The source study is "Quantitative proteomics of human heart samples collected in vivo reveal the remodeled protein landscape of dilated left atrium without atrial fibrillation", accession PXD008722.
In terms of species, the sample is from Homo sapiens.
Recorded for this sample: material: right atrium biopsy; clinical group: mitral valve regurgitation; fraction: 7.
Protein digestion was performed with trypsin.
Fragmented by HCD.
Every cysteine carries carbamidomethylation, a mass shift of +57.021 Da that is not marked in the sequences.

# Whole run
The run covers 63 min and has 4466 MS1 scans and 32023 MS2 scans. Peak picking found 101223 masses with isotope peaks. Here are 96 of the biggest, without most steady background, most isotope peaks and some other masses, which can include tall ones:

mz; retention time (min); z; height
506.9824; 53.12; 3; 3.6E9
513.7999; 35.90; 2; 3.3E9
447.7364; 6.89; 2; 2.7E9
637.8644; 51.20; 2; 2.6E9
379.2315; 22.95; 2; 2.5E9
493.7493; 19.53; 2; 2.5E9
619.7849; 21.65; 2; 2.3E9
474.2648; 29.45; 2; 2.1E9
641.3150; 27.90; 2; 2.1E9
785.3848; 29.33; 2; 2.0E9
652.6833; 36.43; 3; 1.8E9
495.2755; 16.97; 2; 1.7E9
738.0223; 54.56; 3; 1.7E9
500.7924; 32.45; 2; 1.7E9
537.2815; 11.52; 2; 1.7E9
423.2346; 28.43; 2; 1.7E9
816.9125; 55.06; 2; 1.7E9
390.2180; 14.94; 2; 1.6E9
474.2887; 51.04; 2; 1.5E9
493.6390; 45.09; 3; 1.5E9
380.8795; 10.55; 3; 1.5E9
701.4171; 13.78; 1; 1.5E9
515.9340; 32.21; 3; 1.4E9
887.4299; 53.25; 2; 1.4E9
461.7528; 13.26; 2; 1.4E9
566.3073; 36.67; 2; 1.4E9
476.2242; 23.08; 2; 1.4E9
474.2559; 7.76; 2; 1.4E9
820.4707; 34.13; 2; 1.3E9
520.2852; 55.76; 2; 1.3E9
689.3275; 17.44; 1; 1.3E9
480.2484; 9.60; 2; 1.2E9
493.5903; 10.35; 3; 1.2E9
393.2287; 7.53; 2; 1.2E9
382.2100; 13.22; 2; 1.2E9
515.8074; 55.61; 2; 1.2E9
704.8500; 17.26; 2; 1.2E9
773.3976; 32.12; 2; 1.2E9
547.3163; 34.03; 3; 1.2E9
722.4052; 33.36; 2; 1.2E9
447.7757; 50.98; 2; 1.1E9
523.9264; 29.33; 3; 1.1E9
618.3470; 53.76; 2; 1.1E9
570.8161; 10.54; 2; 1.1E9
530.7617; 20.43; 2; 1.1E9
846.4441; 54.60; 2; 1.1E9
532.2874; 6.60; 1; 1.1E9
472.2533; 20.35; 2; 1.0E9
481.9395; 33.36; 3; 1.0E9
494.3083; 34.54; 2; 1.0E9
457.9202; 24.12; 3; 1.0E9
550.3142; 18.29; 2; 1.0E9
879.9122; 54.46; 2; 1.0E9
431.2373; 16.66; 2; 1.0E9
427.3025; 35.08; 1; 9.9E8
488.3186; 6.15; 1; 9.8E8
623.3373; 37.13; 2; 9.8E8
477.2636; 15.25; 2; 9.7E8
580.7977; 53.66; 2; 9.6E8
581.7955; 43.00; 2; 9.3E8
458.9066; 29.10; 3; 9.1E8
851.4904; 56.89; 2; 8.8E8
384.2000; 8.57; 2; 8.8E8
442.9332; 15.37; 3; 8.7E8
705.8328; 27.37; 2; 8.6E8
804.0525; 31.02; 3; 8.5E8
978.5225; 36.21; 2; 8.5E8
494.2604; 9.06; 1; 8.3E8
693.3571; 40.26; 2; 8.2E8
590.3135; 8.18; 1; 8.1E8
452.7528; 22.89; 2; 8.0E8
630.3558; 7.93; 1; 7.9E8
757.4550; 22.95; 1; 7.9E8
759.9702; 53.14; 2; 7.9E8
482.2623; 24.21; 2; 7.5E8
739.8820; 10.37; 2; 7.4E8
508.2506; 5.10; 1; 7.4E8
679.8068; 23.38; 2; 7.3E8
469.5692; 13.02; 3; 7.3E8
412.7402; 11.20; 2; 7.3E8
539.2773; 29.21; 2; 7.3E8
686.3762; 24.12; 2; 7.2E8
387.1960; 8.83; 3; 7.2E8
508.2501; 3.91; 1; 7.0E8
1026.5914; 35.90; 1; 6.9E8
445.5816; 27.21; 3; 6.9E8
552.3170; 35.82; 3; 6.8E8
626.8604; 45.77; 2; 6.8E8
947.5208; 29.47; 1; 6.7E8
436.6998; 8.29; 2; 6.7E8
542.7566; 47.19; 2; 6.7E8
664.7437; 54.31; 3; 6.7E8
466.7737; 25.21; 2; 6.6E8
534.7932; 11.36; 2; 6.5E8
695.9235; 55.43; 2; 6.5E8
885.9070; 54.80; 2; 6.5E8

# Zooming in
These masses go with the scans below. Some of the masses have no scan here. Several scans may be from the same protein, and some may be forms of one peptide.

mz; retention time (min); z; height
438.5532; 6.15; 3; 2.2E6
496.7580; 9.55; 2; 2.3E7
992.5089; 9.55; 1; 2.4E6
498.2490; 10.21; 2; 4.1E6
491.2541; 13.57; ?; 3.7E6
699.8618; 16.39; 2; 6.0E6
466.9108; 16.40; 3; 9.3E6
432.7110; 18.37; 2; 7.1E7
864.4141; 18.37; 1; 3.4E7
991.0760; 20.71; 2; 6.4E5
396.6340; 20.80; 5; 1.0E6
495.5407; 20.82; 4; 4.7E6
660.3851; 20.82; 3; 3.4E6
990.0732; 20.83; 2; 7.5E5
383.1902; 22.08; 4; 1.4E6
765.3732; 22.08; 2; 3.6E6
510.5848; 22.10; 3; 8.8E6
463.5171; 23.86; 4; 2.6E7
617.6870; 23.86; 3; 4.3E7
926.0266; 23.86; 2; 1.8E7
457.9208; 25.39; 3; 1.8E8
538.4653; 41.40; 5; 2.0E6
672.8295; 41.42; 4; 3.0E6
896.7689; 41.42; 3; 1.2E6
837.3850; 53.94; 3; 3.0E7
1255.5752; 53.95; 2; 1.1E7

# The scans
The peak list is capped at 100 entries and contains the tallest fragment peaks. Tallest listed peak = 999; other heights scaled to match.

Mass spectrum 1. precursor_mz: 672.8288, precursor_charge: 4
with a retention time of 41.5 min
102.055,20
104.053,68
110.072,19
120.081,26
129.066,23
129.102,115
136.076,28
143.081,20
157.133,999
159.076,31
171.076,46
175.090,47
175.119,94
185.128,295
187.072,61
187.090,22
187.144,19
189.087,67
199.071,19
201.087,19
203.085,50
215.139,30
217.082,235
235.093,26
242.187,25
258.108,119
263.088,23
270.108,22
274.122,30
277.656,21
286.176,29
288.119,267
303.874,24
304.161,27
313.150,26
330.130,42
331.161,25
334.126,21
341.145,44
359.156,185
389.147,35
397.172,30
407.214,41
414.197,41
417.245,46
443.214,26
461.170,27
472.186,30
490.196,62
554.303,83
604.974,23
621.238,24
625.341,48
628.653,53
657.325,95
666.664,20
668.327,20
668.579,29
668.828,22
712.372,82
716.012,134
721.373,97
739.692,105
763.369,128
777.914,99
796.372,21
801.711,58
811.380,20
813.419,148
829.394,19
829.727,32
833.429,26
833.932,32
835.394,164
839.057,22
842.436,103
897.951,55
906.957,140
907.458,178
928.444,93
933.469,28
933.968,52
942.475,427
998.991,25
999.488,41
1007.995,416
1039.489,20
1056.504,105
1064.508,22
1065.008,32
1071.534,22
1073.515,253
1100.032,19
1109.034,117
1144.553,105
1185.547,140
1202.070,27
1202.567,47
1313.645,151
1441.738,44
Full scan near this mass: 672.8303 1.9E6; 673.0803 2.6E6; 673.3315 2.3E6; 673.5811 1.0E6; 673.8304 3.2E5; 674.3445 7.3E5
Annotation: 102.055: imm E | 104.053: imm M | 110.072: imm H | 143.081: internal AA | 157.133: a(2)+ | 159.076: internal SA | 171.076: internal TS-H2O | 175.090: internal AM-CO | 175.119: y(1)+ | 185.128: b(2)+ | 187.072: internal DA | 187.144: internal IT-CO | 189.087: internal TS | 199.071: internal TD-H2O | 201.087: internal AE | 203.085: internal AM | 215.139: internal IT | 217.082: internal TD | 235.093: internal MM-CO | 242.187: internal LK | 258.108: internal EQ | 263.088: internal MM | 270.108: internal TDA-H2O | 274.122: internal AAM | 277.656: y(4)++ | 286.176: b(3)+ | 288.119: internal TDA | 304.161: y(2)+ | 330.130: internal AEE | 334.126: internal AMM | 359.156: internal TDAA | 389.147: internal DAAM | 407.214: y(7)++ | 417.245: y(3)+ | 443.214: internal AEEL | 461.170: internal MAEE | 554.303: y(4)+ | 604.974: y(15)+++ | 625.341: y(5)+ | 628.653: y(16)+++ | 657.325: y(11)++ | 668.327: parent-H2O++++ | 668.579: parent-H2O++++ M+1 | 668.828: parent-H2O++++ M+2 | 712.372: y(6)+ | 716.012: y(18)+++ | 721.373: y(12)++ | 739.692: y(19)+++ | 763.369: y(20)+++ | 777.914: y(13)++ | 801.711: y(21)+++ | 813.419: y(7)+ | 833.429: y(14)-H2O++ | 833.932: y(14)-H2O++ M+1 | 835.394: y(22)+++ | 842.436: y(14)++ | 897.951: y(15)-H2O++ | 906.957: y(15)++ | 907.458: y(15)++ M+1 | 928.444: y(8)+ | 933.469: y(16)-H2O++ | 933.968: y(16)-NH3++ | 942.475: y(16)++ | 998.991: y(17)-H2O++ | 999.488: y(17)-NH3++ | 1007.995: y(17)++ | 1056.504: y(9)+ | 1064.508: y(18)-H2O++ | 1065.008: y(18)-NH3++ | 1073.515: y(18)++ | 1100.032: y(19)-H2O++ | 1109.034: y(19)++ | 1144.553: y(20)++ | 1185.547: y(10)+ | 1202.070: y(21)++ | 1202.567: y(21)++ M+1 | 1313.645: y(11)+ | 1441.738: y(12)+
Match: AITDAAMMAEELKKEQDTSAHLER
Match probability: 99%
From: Myosin-6 (MYH6, P13533) (or a close relative)

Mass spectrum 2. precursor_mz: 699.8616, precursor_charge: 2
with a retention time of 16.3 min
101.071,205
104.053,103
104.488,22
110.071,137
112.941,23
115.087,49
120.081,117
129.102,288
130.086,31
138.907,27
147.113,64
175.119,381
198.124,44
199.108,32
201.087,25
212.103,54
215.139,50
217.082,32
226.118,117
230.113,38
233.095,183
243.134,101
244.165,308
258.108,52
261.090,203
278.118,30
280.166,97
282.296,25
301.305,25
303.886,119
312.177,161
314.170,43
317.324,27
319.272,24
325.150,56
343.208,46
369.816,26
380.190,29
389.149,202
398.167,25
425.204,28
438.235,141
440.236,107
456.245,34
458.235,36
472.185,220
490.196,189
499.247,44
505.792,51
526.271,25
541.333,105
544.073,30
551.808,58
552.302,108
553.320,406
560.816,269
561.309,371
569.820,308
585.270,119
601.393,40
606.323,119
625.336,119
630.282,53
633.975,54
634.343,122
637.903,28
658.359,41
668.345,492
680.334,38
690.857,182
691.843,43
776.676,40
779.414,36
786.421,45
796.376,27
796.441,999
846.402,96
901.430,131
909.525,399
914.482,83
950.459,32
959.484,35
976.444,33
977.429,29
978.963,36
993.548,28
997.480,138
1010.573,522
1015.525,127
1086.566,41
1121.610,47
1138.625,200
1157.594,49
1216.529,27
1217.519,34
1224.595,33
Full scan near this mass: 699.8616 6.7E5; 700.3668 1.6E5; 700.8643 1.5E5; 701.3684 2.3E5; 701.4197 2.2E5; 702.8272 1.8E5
Annotation: 101.071: imm Q | 104.053: imm M | 110.071: imm H | 175.119: y(1)+ | 212.103: internal QT-H2O | 215.139: internal TI | 230.113: internal QT | 233.095: a(2)+ | 258.108: internal EQ | 261.090: b(2)+ | 312.177: y(2)+ | 389.149: b(3)+ | 440.236: y(3)+ | 472.185: b(4)-H2O+ | 490.196: b(4)+ | 505.792: y(8)++ | 553.320: y(4)+ | 560.816: y(9)-H2O++ | 561.309: y(9)-NH3++ | 569.820: y(9)++ | 585.270: b(5)-H2O+ | 625.336: y(10)-H2O++ | 634.343: y(10)++ | 668.345: y(5)+ | 690.857: parent-H2O++ | 779.414: y(6)-NH3+ | 796.441: y(6)+ | 846.402: b(7)+ | 909.525: y(7)+ | 959.484: b(8)+ | 993.548: y(8)-NH3+ | 1010.573: y(8)+ | 1121.610: y(9)-NH3+ | 1138.625: y(9)+ | 1224.595: b(10)+
Match: MEQTIKDLQHR
Match probability: 99%
From: Myosin-6 (MYH6, P13533) (or a close relative)

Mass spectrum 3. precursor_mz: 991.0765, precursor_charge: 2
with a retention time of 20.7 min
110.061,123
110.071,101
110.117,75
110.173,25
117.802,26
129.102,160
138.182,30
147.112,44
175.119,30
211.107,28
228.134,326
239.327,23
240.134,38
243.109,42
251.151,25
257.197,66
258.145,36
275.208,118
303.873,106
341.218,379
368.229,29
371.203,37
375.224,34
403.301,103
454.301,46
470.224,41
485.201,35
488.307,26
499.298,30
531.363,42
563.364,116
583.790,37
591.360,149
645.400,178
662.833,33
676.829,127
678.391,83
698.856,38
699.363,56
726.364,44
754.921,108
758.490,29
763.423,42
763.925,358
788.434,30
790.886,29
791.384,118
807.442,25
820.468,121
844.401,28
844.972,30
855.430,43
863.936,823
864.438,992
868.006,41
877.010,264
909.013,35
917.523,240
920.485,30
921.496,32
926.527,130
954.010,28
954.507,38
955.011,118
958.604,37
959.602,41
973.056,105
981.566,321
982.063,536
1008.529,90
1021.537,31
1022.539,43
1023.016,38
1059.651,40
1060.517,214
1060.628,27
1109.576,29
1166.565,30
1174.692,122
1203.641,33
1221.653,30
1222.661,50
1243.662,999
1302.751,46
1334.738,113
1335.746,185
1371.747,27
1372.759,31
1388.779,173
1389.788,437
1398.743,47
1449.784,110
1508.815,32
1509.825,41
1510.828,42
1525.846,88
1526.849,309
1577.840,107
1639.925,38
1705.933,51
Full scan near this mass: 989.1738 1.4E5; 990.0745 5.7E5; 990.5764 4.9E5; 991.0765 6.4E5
Annotation: 110.071: imm H | 129.102: y(1)-H2O+ | 147.112: y(1)+ | 211.107: b(2)-NH3+ | 228.134: b(2)+ | 257.197: y(2)-H2O+ | 275.208: y(2)+ | 341.218: b(3)+ | 371.203: internal NQK | 403.301: y(3)+ | 454.301: b(4)+ | 499.298: internal NQKK | 531.363: y(4)+ | 563.364: a(5)+ | 591.360: b(5)+ | 645.400: y(5)+ | 678.391: b(6)+ | 758.490: y(6)+ | 763.423: y(13)++ | 763.925: y(13)++ M+1 | 788.434: b(7)-H2O+ | 868.006: y(15)-NH3++ | 920.485: b(8)+ | 921.496: b(8)+ M+1 | 958.604: y(8)+ | 959.602: y(8)+ M+1 | 981.566: parent-NH3++ | 982.063: parent-NH3++ M+1 | 1021.537: b(9)+ | 1022.539: b(9)+ M+1 | 1059.651: y(9)+ | 1203.641: b(11)-H2O+ | 1221.653: b(11)+ | 1222.661: b(11)+ M+1 | 1334.738: b(12)+ | 1335.746: b(12)+ M+1 | 1371.747: y(12)-NH3+ | 1372.759: y(12)-NH3+ M+1 | 1388.779: y(12)+ | 1389.788: y(12)+ M+1 | 1508.815: y(13)-NH3+ | 1509.825: y(13)-NH3+ M+1 | 1510.828: y(13)-NH3+ M+2 | 1525.846: y(13)+ | 1526.849: y(13)+ M+1
Match: VQLLHSQNTSLINQKKK as its M+2 isotope
Match probability: 90%
Runners-up: VQLLHSQNTSLIN[Deamidated]QKKK as its M+1 isotope - 10%
From: Myosin-6 (MYH6, P13533) (or a close relative)

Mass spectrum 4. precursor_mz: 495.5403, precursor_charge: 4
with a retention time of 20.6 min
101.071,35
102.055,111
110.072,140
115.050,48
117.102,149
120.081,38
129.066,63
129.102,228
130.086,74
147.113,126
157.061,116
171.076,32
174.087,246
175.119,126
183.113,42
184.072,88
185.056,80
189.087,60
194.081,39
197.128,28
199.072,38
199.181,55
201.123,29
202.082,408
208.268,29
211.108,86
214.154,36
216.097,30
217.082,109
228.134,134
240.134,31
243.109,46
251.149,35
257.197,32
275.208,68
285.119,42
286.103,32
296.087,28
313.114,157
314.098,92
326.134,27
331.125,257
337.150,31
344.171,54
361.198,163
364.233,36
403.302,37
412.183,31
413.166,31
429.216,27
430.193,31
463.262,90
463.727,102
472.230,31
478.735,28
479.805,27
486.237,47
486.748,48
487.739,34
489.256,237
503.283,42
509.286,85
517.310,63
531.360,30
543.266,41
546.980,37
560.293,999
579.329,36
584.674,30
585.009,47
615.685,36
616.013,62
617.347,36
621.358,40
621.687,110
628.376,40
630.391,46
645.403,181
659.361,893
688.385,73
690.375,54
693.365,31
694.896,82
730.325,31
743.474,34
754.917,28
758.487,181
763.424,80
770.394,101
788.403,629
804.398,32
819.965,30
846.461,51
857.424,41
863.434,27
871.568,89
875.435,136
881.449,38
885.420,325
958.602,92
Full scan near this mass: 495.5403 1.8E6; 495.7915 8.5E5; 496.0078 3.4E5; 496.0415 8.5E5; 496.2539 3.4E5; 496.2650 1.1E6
Annotation: 101.071: imm Q | 110.072: imm H | 129.102: y(1)-H2O+ | 130.086: y(1)-NH3+ | 147.113: y(1)+ | 211.108: b(2)-NH3+ | 228.134: b(2)+ | 257.197: y(2)-H2O+ | 275.208: y(2)+ | 364.233: internal LLH | 403.302: y(3)+ | 479.805: y(8)++ | 509.286: y(13)+++ | 531.360: y(4)+ | 546.980: y(14)+++ | 584.674: y(15)+++ | 585.009: y(15)+++ M+1 | 628.376: y(5)-NH3+ | 645.403: y(5)+ | 659.361: b(12)-NH3++ | 694.896: y(12)++ | 754.917: y(13)-NH3++ | 758.487: y(6)+ | 763.424: y(13)++ | 819.965: y(14)++ | 871.568: y(7)+ | 958.602: y(8)+
Match: VQLLHSQNTSLINQKKK
Match probability: 99%
From: Myosin-6 (MYH6, P13533) (or a close relative)

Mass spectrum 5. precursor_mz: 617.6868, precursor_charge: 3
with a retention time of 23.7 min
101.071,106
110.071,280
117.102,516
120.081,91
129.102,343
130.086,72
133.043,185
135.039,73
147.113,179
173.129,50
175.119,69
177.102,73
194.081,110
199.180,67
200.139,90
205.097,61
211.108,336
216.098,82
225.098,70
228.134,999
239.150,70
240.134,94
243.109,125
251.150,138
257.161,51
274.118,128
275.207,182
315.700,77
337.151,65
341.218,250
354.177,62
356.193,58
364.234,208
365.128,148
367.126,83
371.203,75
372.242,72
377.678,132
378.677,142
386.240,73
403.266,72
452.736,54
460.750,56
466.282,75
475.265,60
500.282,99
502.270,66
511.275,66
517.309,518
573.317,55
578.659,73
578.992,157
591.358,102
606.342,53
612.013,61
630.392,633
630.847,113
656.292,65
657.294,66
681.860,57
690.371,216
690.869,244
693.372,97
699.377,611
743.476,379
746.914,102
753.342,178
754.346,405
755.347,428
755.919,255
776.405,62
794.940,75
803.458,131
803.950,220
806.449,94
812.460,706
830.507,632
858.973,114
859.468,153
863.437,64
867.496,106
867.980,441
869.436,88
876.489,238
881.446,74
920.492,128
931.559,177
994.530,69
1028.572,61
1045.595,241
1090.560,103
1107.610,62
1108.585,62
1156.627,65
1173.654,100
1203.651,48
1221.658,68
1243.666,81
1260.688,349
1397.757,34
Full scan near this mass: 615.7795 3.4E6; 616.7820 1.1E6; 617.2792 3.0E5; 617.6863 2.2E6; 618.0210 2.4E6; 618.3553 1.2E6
Against scan 4, this peptide measures about 128.09 Da lighter. Recurring here: that scan's b(2)+, y(1)+ and y(2)+. Moved by the same mass: scan 4's y(4)+ to 403.266 (y(3)+ here), y(5)+ to 517.309 (y(4)+ here), y(6)+ to 630.392 (y(5)+ here), y(7)+ to 743.476 (y(6)+ here), y(8)+ to 830.507 (y(7)+ here).
Annotation: 101.071: imm Q | 110.071: imm H | 129.102: y(1)-H2O+ | 130.086: y(1)-NH3+ | 147.113: y(1)+ | 200.139: a(2)+ | 211.108: b(2)-NH3+ | 216.098: internal SQ | 225.098: internal HS | 228.134: b(2)+ | 243.109: internal QN | 251.150: internal LH | 257.161: internal QK | 275.207: y(2)+ | 315.700: y(5)++ | 341.218: b(3)+ | 356.193: internal INQ | 364.234: internal LLH | 371.203: internal NQK | 372.242: y(6)++ | 386.240: y(3)-NH3+ | 403.266: y(3)+ | 460.750: b(8)++ | 466.282: y(8)++ | 500.282: y(4)-NH3+ | 502.270: b(9)-H2O++ | 511.275: b(9)++ | 517.309: y(4)+ | 591.358: b(5)+ | 612.013: parent-NH3+++ | 630.392: y(5)+ | 630.847: y(11)++ | 690.371: y(12)-H2O++ | 690.869: y(12)-NH3++ | 699.377: y(12)++ | 743.476: y(6)+ | 746.914: y(13)-H2O++ | 755.919: y(13)++ | 803.458: y(14)-H2O++ | 803.950: y(14)-NH3++ | 806.449: b(7)+ | 812.460: y(14)++ | 830.507: y(7)+ | 867.980: y(15)-NH3++ | 876.489: y(15)++ | 920.492: b(8)+ | 931.559: y(8)+ | 1028.572: y(9)-NH3+ | 1045.595: y(9)+ | 1090.560: b(10)-H2O+ | 1156.627: y(10)-NH3+ | 1173.654: y(10)+ | 1203.651: b(11)-H2O+ | 1221.658: b(11)+ | 1243.666: y(11)-NH3+ | 1260.688: y(11)+ | 1397.757: y(12)+
Match: VQLLHSQNTSLINQKK
Match probability: 99%
From: Myosin-6 (MYH6, P13533) (or a close relative)

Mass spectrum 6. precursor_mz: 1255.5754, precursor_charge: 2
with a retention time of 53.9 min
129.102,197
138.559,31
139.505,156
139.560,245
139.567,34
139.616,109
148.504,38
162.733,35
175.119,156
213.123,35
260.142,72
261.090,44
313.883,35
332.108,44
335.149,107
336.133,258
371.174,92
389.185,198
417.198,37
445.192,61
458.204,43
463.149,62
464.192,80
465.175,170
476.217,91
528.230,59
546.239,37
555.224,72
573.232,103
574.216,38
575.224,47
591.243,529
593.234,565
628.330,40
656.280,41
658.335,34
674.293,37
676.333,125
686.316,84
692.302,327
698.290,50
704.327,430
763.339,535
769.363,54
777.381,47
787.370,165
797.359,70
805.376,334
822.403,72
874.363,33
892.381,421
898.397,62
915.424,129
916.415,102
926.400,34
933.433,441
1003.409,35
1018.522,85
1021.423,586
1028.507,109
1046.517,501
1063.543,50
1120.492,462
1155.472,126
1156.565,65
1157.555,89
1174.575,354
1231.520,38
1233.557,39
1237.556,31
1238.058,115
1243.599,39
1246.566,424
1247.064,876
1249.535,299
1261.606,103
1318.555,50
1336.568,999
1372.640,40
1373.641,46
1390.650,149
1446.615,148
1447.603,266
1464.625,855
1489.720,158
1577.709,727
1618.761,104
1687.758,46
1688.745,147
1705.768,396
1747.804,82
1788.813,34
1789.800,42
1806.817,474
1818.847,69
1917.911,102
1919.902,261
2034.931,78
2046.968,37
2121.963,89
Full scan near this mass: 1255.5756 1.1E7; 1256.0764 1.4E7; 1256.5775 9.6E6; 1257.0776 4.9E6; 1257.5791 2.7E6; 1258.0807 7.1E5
Annotation: 175.119: y(1)+ | 260.142: b(2)+ | 261.090: internal ME | 332.108: internal ESD | 335.149: y(2)+ | 371.174: b(3)-H2O+ | 389.185: b(3)+ | 417.198: internal SDLT | 445.192: internal ESDL | 458.204: b(4)-H2O+ | 463.149: internal MESD | 464.192: y(3)+ | 476.217: b(4)+ | 573.232: b(5)-H2O+ | 574.216: b(5)-NH3+ | 575.224: y(4)-H2O+ | 591.243: b(5)+ | 593.234: y(4)+ | 674.293: y(5)-H2O+ | 676.333: a(6)+ | 686.316: b(6)-H2O+ | 692.302: y(5)+ | 704.327: b(6)+ | 763.339: y(6)+ | 777.381: a(7)+ | 787.370: b(7)-H2O+ | 805.376: b(7)+ | 874.363: y(7)-H2O+ | 892.381: y(7)+ | 915.424: b(8)-H2O+ | 916.415: b(8)-NH3+ | 933.433: b(8)+ | 1003.409: y(8)-H2O+ | 1018.522: a(9)+ | 1021.423: y(8)+ | 1028.507: b(9)-H2O+ | 1046.517: b(9)+ | 1120.492: y(9)+ | 1156.565: b(10)-H2O+ | 1157.555: b(10)-NH3+ | 1174.575: b(10)+ | 1231.520: y(10)-H2O+ | 1243.599: b(11)-H2O+ | 1246.566: parent-H2O++ | 1247.064: parent-NH3++ | 1249.535: y(10)+ | 1261.606: b(11)+ | 1318.555: y(11)-H2O+ | 1336.568: y(11)+ | 1372.640: b(12)-H2O+ | 1373.641: b(12)-H2O+ M+1 | 1390.650: b(12)+ | 1446.615: y(12)-H2O+ | 1447.603: y(12)-NH3+ | 1464.625: y(12)+ | 1489.720: b(13)+ | 1577.709: y(13)+ | 1618.761: b(14)+ | 1687.758: y(14)-H2O+ | 1688.745: y(14)-NH3+ | 1705.768: y(14)+ | 1747.804: b(15)+ | 1788.813: y(15)-H2O+ | 1789.800: y(15)-NH3+ | 1806.817: y(15)+ | 1818.847: b(16)+ | 1917.911: b(17)+ | 1919.902: y(16)+ | 2034.931: y(17)+ | 2046.968: b(18)+ | 2121.963: y(18)+
Match: KMESDLTQLQSEVEEAVQ[Deamidated]ECR
Match probability: 98%
From: Myosin-6 (MYH6, P13533)

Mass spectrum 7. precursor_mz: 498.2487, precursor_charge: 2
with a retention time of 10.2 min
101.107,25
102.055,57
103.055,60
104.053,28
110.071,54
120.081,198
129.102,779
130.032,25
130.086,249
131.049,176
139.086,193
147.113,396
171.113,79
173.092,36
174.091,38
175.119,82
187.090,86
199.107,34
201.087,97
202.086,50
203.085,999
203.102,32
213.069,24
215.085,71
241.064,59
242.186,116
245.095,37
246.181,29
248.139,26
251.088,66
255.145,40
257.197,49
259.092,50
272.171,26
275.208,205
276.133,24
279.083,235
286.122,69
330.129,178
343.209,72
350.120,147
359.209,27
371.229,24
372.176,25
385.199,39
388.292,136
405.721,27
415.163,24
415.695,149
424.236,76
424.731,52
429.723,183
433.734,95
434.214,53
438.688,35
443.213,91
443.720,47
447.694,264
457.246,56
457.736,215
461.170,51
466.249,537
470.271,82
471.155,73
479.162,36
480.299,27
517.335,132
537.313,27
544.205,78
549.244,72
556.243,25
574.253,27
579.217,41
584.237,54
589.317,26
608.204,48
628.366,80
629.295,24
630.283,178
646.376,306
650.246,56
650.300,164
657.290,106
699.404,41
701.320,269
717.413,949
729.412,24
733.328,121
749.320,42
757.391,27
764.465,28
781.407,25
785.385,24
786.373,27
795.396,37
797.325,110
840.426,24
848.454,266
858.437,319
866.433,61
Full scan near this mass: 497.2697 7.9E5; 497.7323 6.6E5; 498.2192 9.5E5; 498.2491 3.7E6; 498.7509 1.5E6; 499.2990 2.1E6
Annotation: 101.107: imm K | 102.055: imm E | 104.053: imm M | 129.102: y(1)-H2O+ | 130.086: y(1)-NH3+ | 147.113: y(1)+ | 215.085: b(2)-CH4SO+ | 251.088: a(2)+ | 257.197: y(2)-H2O+ | 275.208: y(2)+ | 279.083: b(2)+ | 286.122: b(3)-CH4SO+ | 330.129: internal AEE | 350.120: b(3)+ | 359.209: y(6)++ | 371.229: internal ELK | 372.176: internal EEL | 388.292: y(3)+ | 415.163: b(4)-CH4SO+ | 424.731: y(7)++ | 443.213: internal AEEL | 461.170: internal MAEE | 466.249: parent-CH4SO++ | 479.162: b(4)+ | 517.335: y(4)+ | 544.205: b(5)-CH4SO+ | 608.204: b(5)+ | 628.366: y(5)-H2O+ | 646.376: y(5)+ | 657.290: b(6)-CH4SO+ | 699.404: y(6)-H2O+ | 717.413: y(6)+ | 785.385: b(7)-CH4SO+ | 848.454: y(7)+
Match: M[Oxidation]MAEELKK
Match probability: 99%
From: Myosin-6 (MYH6, P13533) (or a close relative)

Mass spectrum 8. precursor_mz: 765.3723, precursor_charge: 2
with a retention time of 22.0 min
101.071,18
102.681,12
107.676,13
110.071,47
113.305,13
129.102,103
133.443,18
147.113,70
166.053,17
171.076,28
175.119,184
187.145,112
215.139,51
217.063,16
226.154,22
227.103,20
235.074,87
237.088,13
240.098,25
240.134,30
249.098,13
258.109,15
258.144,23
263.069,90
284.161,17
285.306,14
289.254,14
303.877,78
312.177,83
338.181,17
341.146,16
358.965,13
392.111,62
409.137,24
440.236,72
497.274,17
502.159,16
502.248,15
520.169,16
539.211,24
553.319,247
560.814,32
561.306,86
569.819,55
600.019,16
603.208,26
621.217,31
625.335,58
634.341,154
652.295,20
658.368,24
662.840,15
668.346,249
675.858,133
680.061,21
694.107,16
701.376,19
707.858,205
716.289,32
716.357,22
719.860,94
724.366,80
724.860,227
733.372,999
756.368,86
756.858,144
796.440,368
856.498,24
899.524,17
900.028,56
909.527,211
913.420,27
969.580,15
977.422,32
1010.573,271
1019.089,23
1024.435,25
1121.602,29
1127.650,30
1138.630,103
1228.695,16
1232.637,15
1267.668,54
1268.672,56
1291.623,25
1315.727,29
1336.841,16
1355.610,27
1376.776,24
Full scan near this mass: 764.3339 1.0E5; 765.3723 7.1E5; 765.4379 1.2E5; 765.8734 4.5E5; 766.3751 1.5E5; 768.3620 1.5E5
Against scan 2, the neutral mass is about 131.02 Da heavier. Recurring here: that scan's y(4)+, y(5)+, y(6)+, y(7)+, y(8)+, y(9)+, y(9)++ and y(10)++. Shifted by that mass: that scan's b(2)+ to 392.111 (b(3)+ here), b(3)+ to 520.169 (b(4)+ here), b(4)+ to 621.217 (b(5)+ here), b(7)+ to 977.422 (b(8)+ here).
Annotation: 101.071: imm Q | 110.071: imm H | 175.119: y(1)+ | 187.145: internal TI-CO | 215.139: internal TI | 235.074: a(2)+ | 240.098: internal EQ-H2O | 258.109: internal EQ | 263.069: b(2)+ | 312.177: y(2)+ | 392.111: b(3)+ | 440.236: y(3)+ | 497.274: y(8)-NH3++ | 502.159: b(4)-H2O+ | 520.169: b(4)+ | 553.319: y(4)+ | 560.814: y(9)-H2O++ | 561.306: y(9)-NH3++ | 569.819: y(9)++ | 603.208: b(5)-H2O+ | 621.217: b(5)+ | 625.335: y(10)-H2O++ | 634.341: y(10)++ | 668.346: y(5)+ | 675.858: y(11)-CH4SO++ | 707.858: y(11)++ | 716.289: b(6)-H2O+ | 733.372: parent-CH4SO++ | 756.368: parent-H2O++ | 756.858: parent-NH3++ | 796.440: y(6)+ | 909.527: y(7)+ | 913.420: b(8)-CH4SO+ | 977.422: b(8)+ | 1010.573: y(8)+ | 1121.602: y(9)-NH3+ | 1138.630: y(9)+ | 1267.668: y(10)+ | 1268.672: y(10)+ M+1 | 1291.623: b(11)-CH4SO+
Match: N[Deamidated]M[Oxidation]EQTIKDLQHR
Match probability: 99%
From: Myosin-6 (MYH6, P13533) (or a close relative)

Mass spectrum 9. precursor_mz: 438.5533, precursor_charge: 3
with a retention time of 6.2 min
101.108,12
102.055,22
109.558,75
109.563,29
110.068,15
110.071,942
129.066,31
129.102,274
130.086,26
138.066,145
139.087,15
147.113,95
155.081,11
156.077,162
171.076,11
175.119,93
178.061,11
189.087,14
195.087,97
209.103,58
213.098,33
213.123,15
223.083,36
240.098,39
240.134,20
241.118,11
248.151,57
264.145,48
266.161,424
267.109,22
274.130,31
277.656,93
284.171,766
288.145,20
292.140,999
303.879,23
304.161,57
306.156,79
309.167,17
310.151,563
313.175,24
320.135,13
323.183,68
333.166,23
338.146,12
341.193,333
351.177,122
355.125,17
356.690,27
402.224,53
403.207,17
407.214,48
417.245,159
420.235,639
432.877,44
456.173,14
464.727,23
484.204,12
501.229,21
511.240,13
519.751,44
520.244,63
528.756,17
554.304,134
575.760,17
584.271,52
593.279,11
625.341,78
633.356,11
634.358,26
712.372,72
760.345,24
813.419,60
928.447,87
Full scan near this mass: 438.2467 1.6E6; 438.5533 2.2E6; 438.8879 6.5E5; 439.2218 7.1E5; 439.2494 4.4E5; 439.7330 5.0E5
Against scan 1, this peptide measures about 1374.65 Da lighter. Shared peaks include that scan's y(3)+, y(4)+, y(4)++, y(5)+, y(6)+, y(7)+, y(7)++ and y(8)+.
Annotation: 101.108: a(1)+ | 102.055: imm E | 110.071: imm H | 175.119: y(1)+ | 240.134: b(2)-H2O+ | 241.118: b(2)-NH3+ | 277.656: y(4)++ | 304.161: y(2)+ | 313.175: y(5)++ | 356.690: y(6)++ | 407.214: y(7)++ | 417.245: y(3)+ | 432.877: parent-NH3+++ | 464.727: y(8)++ | 484.204: b(4)-NH3+ | 501.229: b(4)+ | 519.751: y(9)-H2O++ | 520.244: y(9)-NH3++ | 528.756: y(9)++ | 554.304: y(4)+ | 584.271: b(5)-H2O+ | 593.279: y(10)++ | 625.341: y(5)+ | 712.372: y(6)+ | 760.345: b(7)+ | 813.419: y(7)+ | 928.447: y(8)+
Match: KEQDTSAHLER
Match probability: 99%
From: Myosin-6 (MYH6, P13533) (or a close relative)

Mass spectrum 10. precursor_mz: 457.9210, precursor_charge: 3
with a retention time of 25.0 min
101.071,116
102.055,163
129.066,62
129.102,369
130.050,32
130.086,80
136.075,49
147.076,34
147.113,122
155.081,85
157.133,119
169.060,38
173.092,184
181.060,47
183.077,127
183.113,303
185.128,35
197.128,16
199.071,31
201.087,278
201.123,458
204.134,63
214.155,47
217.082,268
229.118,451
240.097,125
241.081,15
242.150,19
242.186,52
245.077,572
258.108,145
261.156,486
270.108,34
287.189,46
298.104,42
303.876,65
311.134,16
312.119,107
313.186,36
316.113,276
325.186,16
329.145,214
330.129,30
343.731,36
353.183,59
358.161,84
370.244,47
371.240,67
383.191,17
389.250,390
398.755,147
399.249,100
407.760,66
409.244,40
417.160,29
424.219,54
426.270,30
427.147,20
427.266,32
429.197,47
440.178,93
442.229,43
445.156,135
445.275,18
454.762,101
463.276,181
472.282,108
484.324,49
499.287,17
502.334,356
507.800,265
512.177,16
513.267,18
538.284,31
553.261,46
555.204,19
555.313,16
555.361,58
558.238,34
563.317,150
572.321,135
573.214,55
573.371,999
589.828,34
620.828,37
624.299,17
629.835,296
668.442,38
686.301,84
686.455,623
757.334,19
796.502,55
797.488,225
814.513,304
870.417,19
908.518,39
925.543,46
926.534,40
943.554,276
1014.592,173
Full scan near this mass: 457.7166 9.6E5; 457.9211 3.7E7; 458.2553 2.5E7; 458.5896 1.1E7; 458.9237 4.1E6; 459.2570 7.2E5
Annotation: 101.071: imm Q | 102.055: imm E | 129.102: y(1)-H2O+ | 130.086: y(1)-NH3+ | 147.113: y(1)+ | 157.133: internal LA-CO | 173.092: internal EA-CO | 183.077: internal EA-H2O | 185.128: internal LA | 201.087: internal EA | 201.123: a(2)+ | 204.134: y(2)+ | 214.155: internal QL-CO | 217.082: internal DE-CO | 229.118: b(2)+ | 240.097: internal EQ-H2O | 242.150: internal QL | 242.186: internal LK | 245.077: internal DE | 258.108: internal EQ | 261.156: y(3)+ | 287.189: y(6)++ | 298.104: internal DEA-H2O | 311.134: internal AEQ-H2O | 312.119: internal EAE-H2O | 313.186: internal QLA | 316.113: internal DEA | 329.145: internal AEQ | 330.129: internal EAE | 343.731: y(7)++ | 358.161: b(3)+ | 370.244: internal ALKG | 371.240: y(4)-H2O+ | 389.250: y(4)+ | 399.249: y(8)-NH3++ | 407.760: y(8)++ | 426.270: internal QLAL | 429.197: b(4)+ | 442.229: internal AEQL | 445.156: internal DEAE | 463.276: y(9)-H2O++ | 472.282: y(9)++ | 499.287: y(10)-NH3++ | 502.334: y(5)+ | 507.800: y(10)++ | 558.238: b(5)+ | 563.317: y(11)-H2O++ | 572.321: y(11)++ | 573.371: y(6)+ | 620.828: y(12)-H2O++ | 629.835: y(12)++ | 686.301: b(6)+ | 686.455: y(7)+ | 797.488: y(8)-NH3+ | 814.513: y(8)+ | 870.417: b(8)+ | 925.543: y(9)-H2O+ | 926.534: y(9)-NH3+ | 943.554: y(9)+ | 1014.592: y(10)+
Match: LDEAEQLALKGGK
Match probability: 50%
Runners-up: LDEAEQIALKGGK - 50%
From: Myosin-6 (MYH6, P13533) (or a close relative)

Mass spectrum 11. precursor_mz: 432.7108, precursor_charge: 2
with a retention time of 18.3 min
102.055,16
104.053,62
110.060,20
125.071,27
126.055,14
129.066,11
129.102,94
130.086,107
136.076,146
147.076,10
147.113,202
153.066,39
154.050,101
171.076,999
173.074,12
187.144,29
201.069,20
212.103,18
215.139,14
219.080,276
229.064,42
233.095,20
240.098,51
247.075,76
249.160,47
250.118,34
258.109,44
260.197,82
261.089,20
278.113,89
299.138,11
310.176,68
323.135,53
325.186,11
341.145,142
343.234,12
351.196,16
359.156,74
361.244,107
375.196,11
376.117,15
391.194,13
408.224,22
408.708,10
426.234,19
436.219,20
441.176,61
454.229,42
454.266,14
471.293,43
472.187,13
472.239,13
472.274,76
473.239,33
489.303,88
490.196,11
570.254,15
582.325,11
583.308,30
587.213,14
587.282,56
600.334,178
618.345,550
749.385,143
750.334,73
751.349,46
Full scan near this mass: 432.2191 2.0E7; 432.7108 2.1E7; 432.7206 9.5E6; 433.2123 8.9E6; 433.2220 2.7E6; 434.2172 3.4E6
Annotation: 102.055: imm E | 104.053: imm M | 129.102: y(1)-H2O+ | 130.086: y(1)-NH3+ | 147.113: y(1)+ | 187.144: internal TI-CO | 215.139: internal TI | 219.080: a(2)+ | 229.064: b(2)-H2O+ | 233.095: internal ME-CO | 240.098: internal EQ-H2O | 247.075: b(2)+ | 258.109: internal EQ | 260.197: y(2)+ | 261.089: internal ME | 341.145: internal EQT-H2O | 343.234: y(3)-H2O+ | 359.156: internal EQT | 361.244: y(3)+ | 375.196: y(6)++ | 376.117: b(3)+ | 471.293: y(4)-H2O+ | 472.239: internal EQTI | 472.274: y(4)-NH3+ | 489.303: y(4)+ | 490.196: internal MEQT | 587.213: b(5)-H2O+ | 600.334: y(5)-H2O+ | 618.345: y(5)+ | 749.385: y(6)+
Match: N[Deamidated]MEQTIK
Match probability: 99%
From: Myosin-6 (MYH6, P13533) (or a close relative)

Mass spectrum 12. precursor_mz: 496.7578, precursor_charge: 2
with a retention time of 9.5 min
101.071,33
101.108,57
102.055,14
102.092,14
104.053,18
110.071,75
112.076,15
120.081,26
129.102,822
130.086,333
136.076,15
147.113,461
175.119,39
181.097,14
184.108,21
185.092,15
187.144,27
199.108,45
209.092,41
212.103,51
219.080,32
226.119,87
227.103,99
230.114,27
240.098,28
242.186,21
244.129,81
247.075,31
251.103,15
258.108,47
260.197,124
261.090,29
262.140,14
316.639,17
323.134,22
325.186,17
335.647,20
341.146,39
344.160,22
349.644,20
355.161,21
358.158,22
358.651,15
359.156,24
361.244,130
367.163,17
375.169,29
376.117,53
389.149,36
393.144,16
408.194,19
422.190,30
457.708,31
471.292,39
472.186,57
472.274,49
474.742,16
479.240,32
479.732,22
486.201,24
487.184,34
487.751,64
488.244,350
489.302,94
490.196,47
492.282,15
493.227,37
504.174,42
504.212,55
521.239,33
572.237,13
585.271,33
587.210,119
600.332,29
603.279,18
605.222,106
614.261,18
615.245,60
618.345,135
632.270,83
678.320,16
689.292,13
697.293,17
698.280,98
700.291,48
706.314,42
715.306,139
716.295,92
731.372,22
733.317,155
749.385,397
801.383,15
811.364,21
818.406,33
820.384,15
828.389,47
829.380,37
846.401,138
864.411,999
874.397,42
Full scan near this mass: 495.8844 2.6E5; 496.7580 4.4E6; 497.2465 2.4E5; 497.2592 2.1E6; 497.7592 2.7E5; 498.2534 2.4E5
Against scan 11, the neutral mass is about 128.09 Da heavier. Recurring here: that scan's y(1)+, y(2)+, y(3)+, y(4)+, y(5)+ and y(6)+. Moved by the same mass: that scan's b(2)+ to 375.169 (b(3)+ here), b(3)+ to 504.212 (b(4)+ here).
Annotation: 101.071: imm Q | 101.108: a(1)+ | 102.055: imm E | 104.053: imm M | 129.102: y(1)-H2O+ | 130.086: y(1)-NH3+ | 147.113: y(1)+ | 212.103: internal QT-H2O | 219.080: internal N[Deamidated]M-CO | 226.119: b(2)-H2O+ | 227.103: b(2)-NH3+ | 230.114: internal QT | 240.098: internal EQ-H2O | 242.186: y(2)-H2O+ | 244.129: b(2)+ | 247.075: internal N[Deamidated]M | 258.108: internal EQ | 260.197: y(2)+ | 261.090: internal ME | 316.639: b(5)++ | 341.146: internal EQT-H2O | 358.158: b(6)-H2O++ | 358.651: b(6)-NH3++ | 359.156: internal EQT | 361.244: y(3)+ | 367.163: b(6)++ | 375.169: b(3)+ | 376.117: internal N[Deamidated]ME | 389.149: internal MEQ | 471.292: y(4)-H2O+ | 472.274: y(4)-NH3+ | 486.201: b(4)-H2O+ | 487.184: b(4)-NH3+ | 487.751: parent-H2O++ | 488.244: parent-NH3++ | 489.302: y(4)+ | 490.196: internal MEQT | 504.174: internal N[Deamidated]MEQ | 504.212: b(4)+ | 600.332: y(5)-H2O+ | 614.261: b(5)-H2O+ | 615.245: b(5)-NH3+ | 618.345: y(5)+ | 632.270: b(5)+ | 715.306: b(6)-H2O+ | 716.295: b(6)-NH3+ | 731.372: y(6)-H2O+ | 733.317: b(6)+ | 749.385: y(6)+ | 818.406: a(7)+ | 828.389: b(7)-H2O+ | 829.380: b(7)-NH3+ | 846.401: b(7)+ | 864.411: y(7)+
Match: KN[Deamidated]MEQTIK
Match probability: 99%
From: Myosin-6 (MYH6, P13533) (or a close relative)

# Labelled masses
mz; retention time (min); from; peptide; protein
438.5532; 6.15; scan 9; KEQDTSAHLER; MYH6 (or a close relative)
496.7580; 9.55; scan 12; KN[Deamidated]MEQTIK; MYH6 (or a close relative)
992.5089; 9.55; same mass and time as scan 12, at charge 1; KN[Deamidated]MEQTIK; MYH6 (or a close relative)
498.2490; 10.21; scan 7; M[Oxidation]MAEELKK; MYH6 (or a close relative)
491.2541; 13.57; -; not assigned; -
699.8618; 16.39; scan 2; MEQTIKDLQHR; MYH6 (or a close relative)
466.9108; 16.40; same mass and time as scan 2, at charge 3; MEQTIKDLQHR; MYH6 (or a close relative)
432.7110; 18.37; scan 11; N[Deamidated]MEQTIK; MYH6 (or a close relative)
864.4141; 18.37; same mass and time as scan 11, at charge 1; N[Deamidated]MEQTIK; MYH6 (or a close relative)
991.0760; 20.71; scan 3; VQLLHSQNTSLINQKKK as its M+2 isotope; MYH6 (or a close relative)
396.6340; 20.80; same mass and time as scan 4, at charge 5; VQLLHSQNTSLINQKKK; MYH6 (or a close relative)
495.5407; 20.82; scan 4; VQLLHSQNTSLINQKKK; MYH6 (or a close relative)
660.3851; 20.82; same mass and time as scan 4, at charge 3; VQLLHSQNTSLINQKKK; MYH6 (or a close relative)
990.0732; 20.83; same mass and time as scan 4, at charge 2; VQLLHSQNTSLINQKKK; MYH6 (or a close relative)
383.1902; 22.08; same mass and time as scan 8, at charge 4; N[Deamidated]M[Oxidation]EQTIKDLQHR; MYH6 (or a close relative)
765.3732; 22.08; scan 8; N[Deamidated]M[Oxidation]EQTIKDLQHR; MYH6 (or a close relative)
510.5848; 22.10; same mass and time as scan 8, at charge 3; N[Deamidated]M[Oxidation]EQTIKDLQHR; MYH6 (or a close relative)
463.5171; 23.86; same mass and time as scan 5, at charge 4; VQLLHSQNTSLINQKK; MYH6 (or a close relative)
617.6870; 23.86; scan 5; VQLLHSQNTSLINQKK; MYH6 (or a close relative)
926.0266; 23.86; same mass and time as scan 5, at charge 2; VQLLHSQNTSLINQKK; MYH6 (or a close relative)
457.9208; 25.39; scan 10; LDEAEQLALKGGK (I or L uncertain); MYH6 (or a close relative)
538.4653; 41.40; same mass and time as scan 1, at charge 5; AITDAAMMAEELKKEQDTSAHLER; MYH6 (or a close relative)
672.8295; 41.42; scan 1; AITDAAMMAEELKKEQDTSAHLER; MYH6 (or a close relative)
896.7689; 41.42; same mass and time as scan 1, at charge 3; AITDAAMMAEELKKEQDTSAHLER; MYH6 (or a close relative)
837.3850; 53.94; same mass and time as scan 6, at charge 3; KMESDLTQLQSEVEEAVQ[Deamidated]ECR; MYH6
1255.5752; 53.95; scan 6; KMESDLTQLQSEVEEAVQ[Deamidated]ECR; MYH6

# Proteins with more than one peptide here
- Scans 1, 2, 3, 4, 5, 6, 7, 8, 9, 10, 11 and 12: 11 peptides of Myosin-6 (MYH6, P13533). These scans cover residues 1715-1751, 1760-1783 and 1786-1811 of its 1939 residues. 10 of the peptides could also come from a close relative.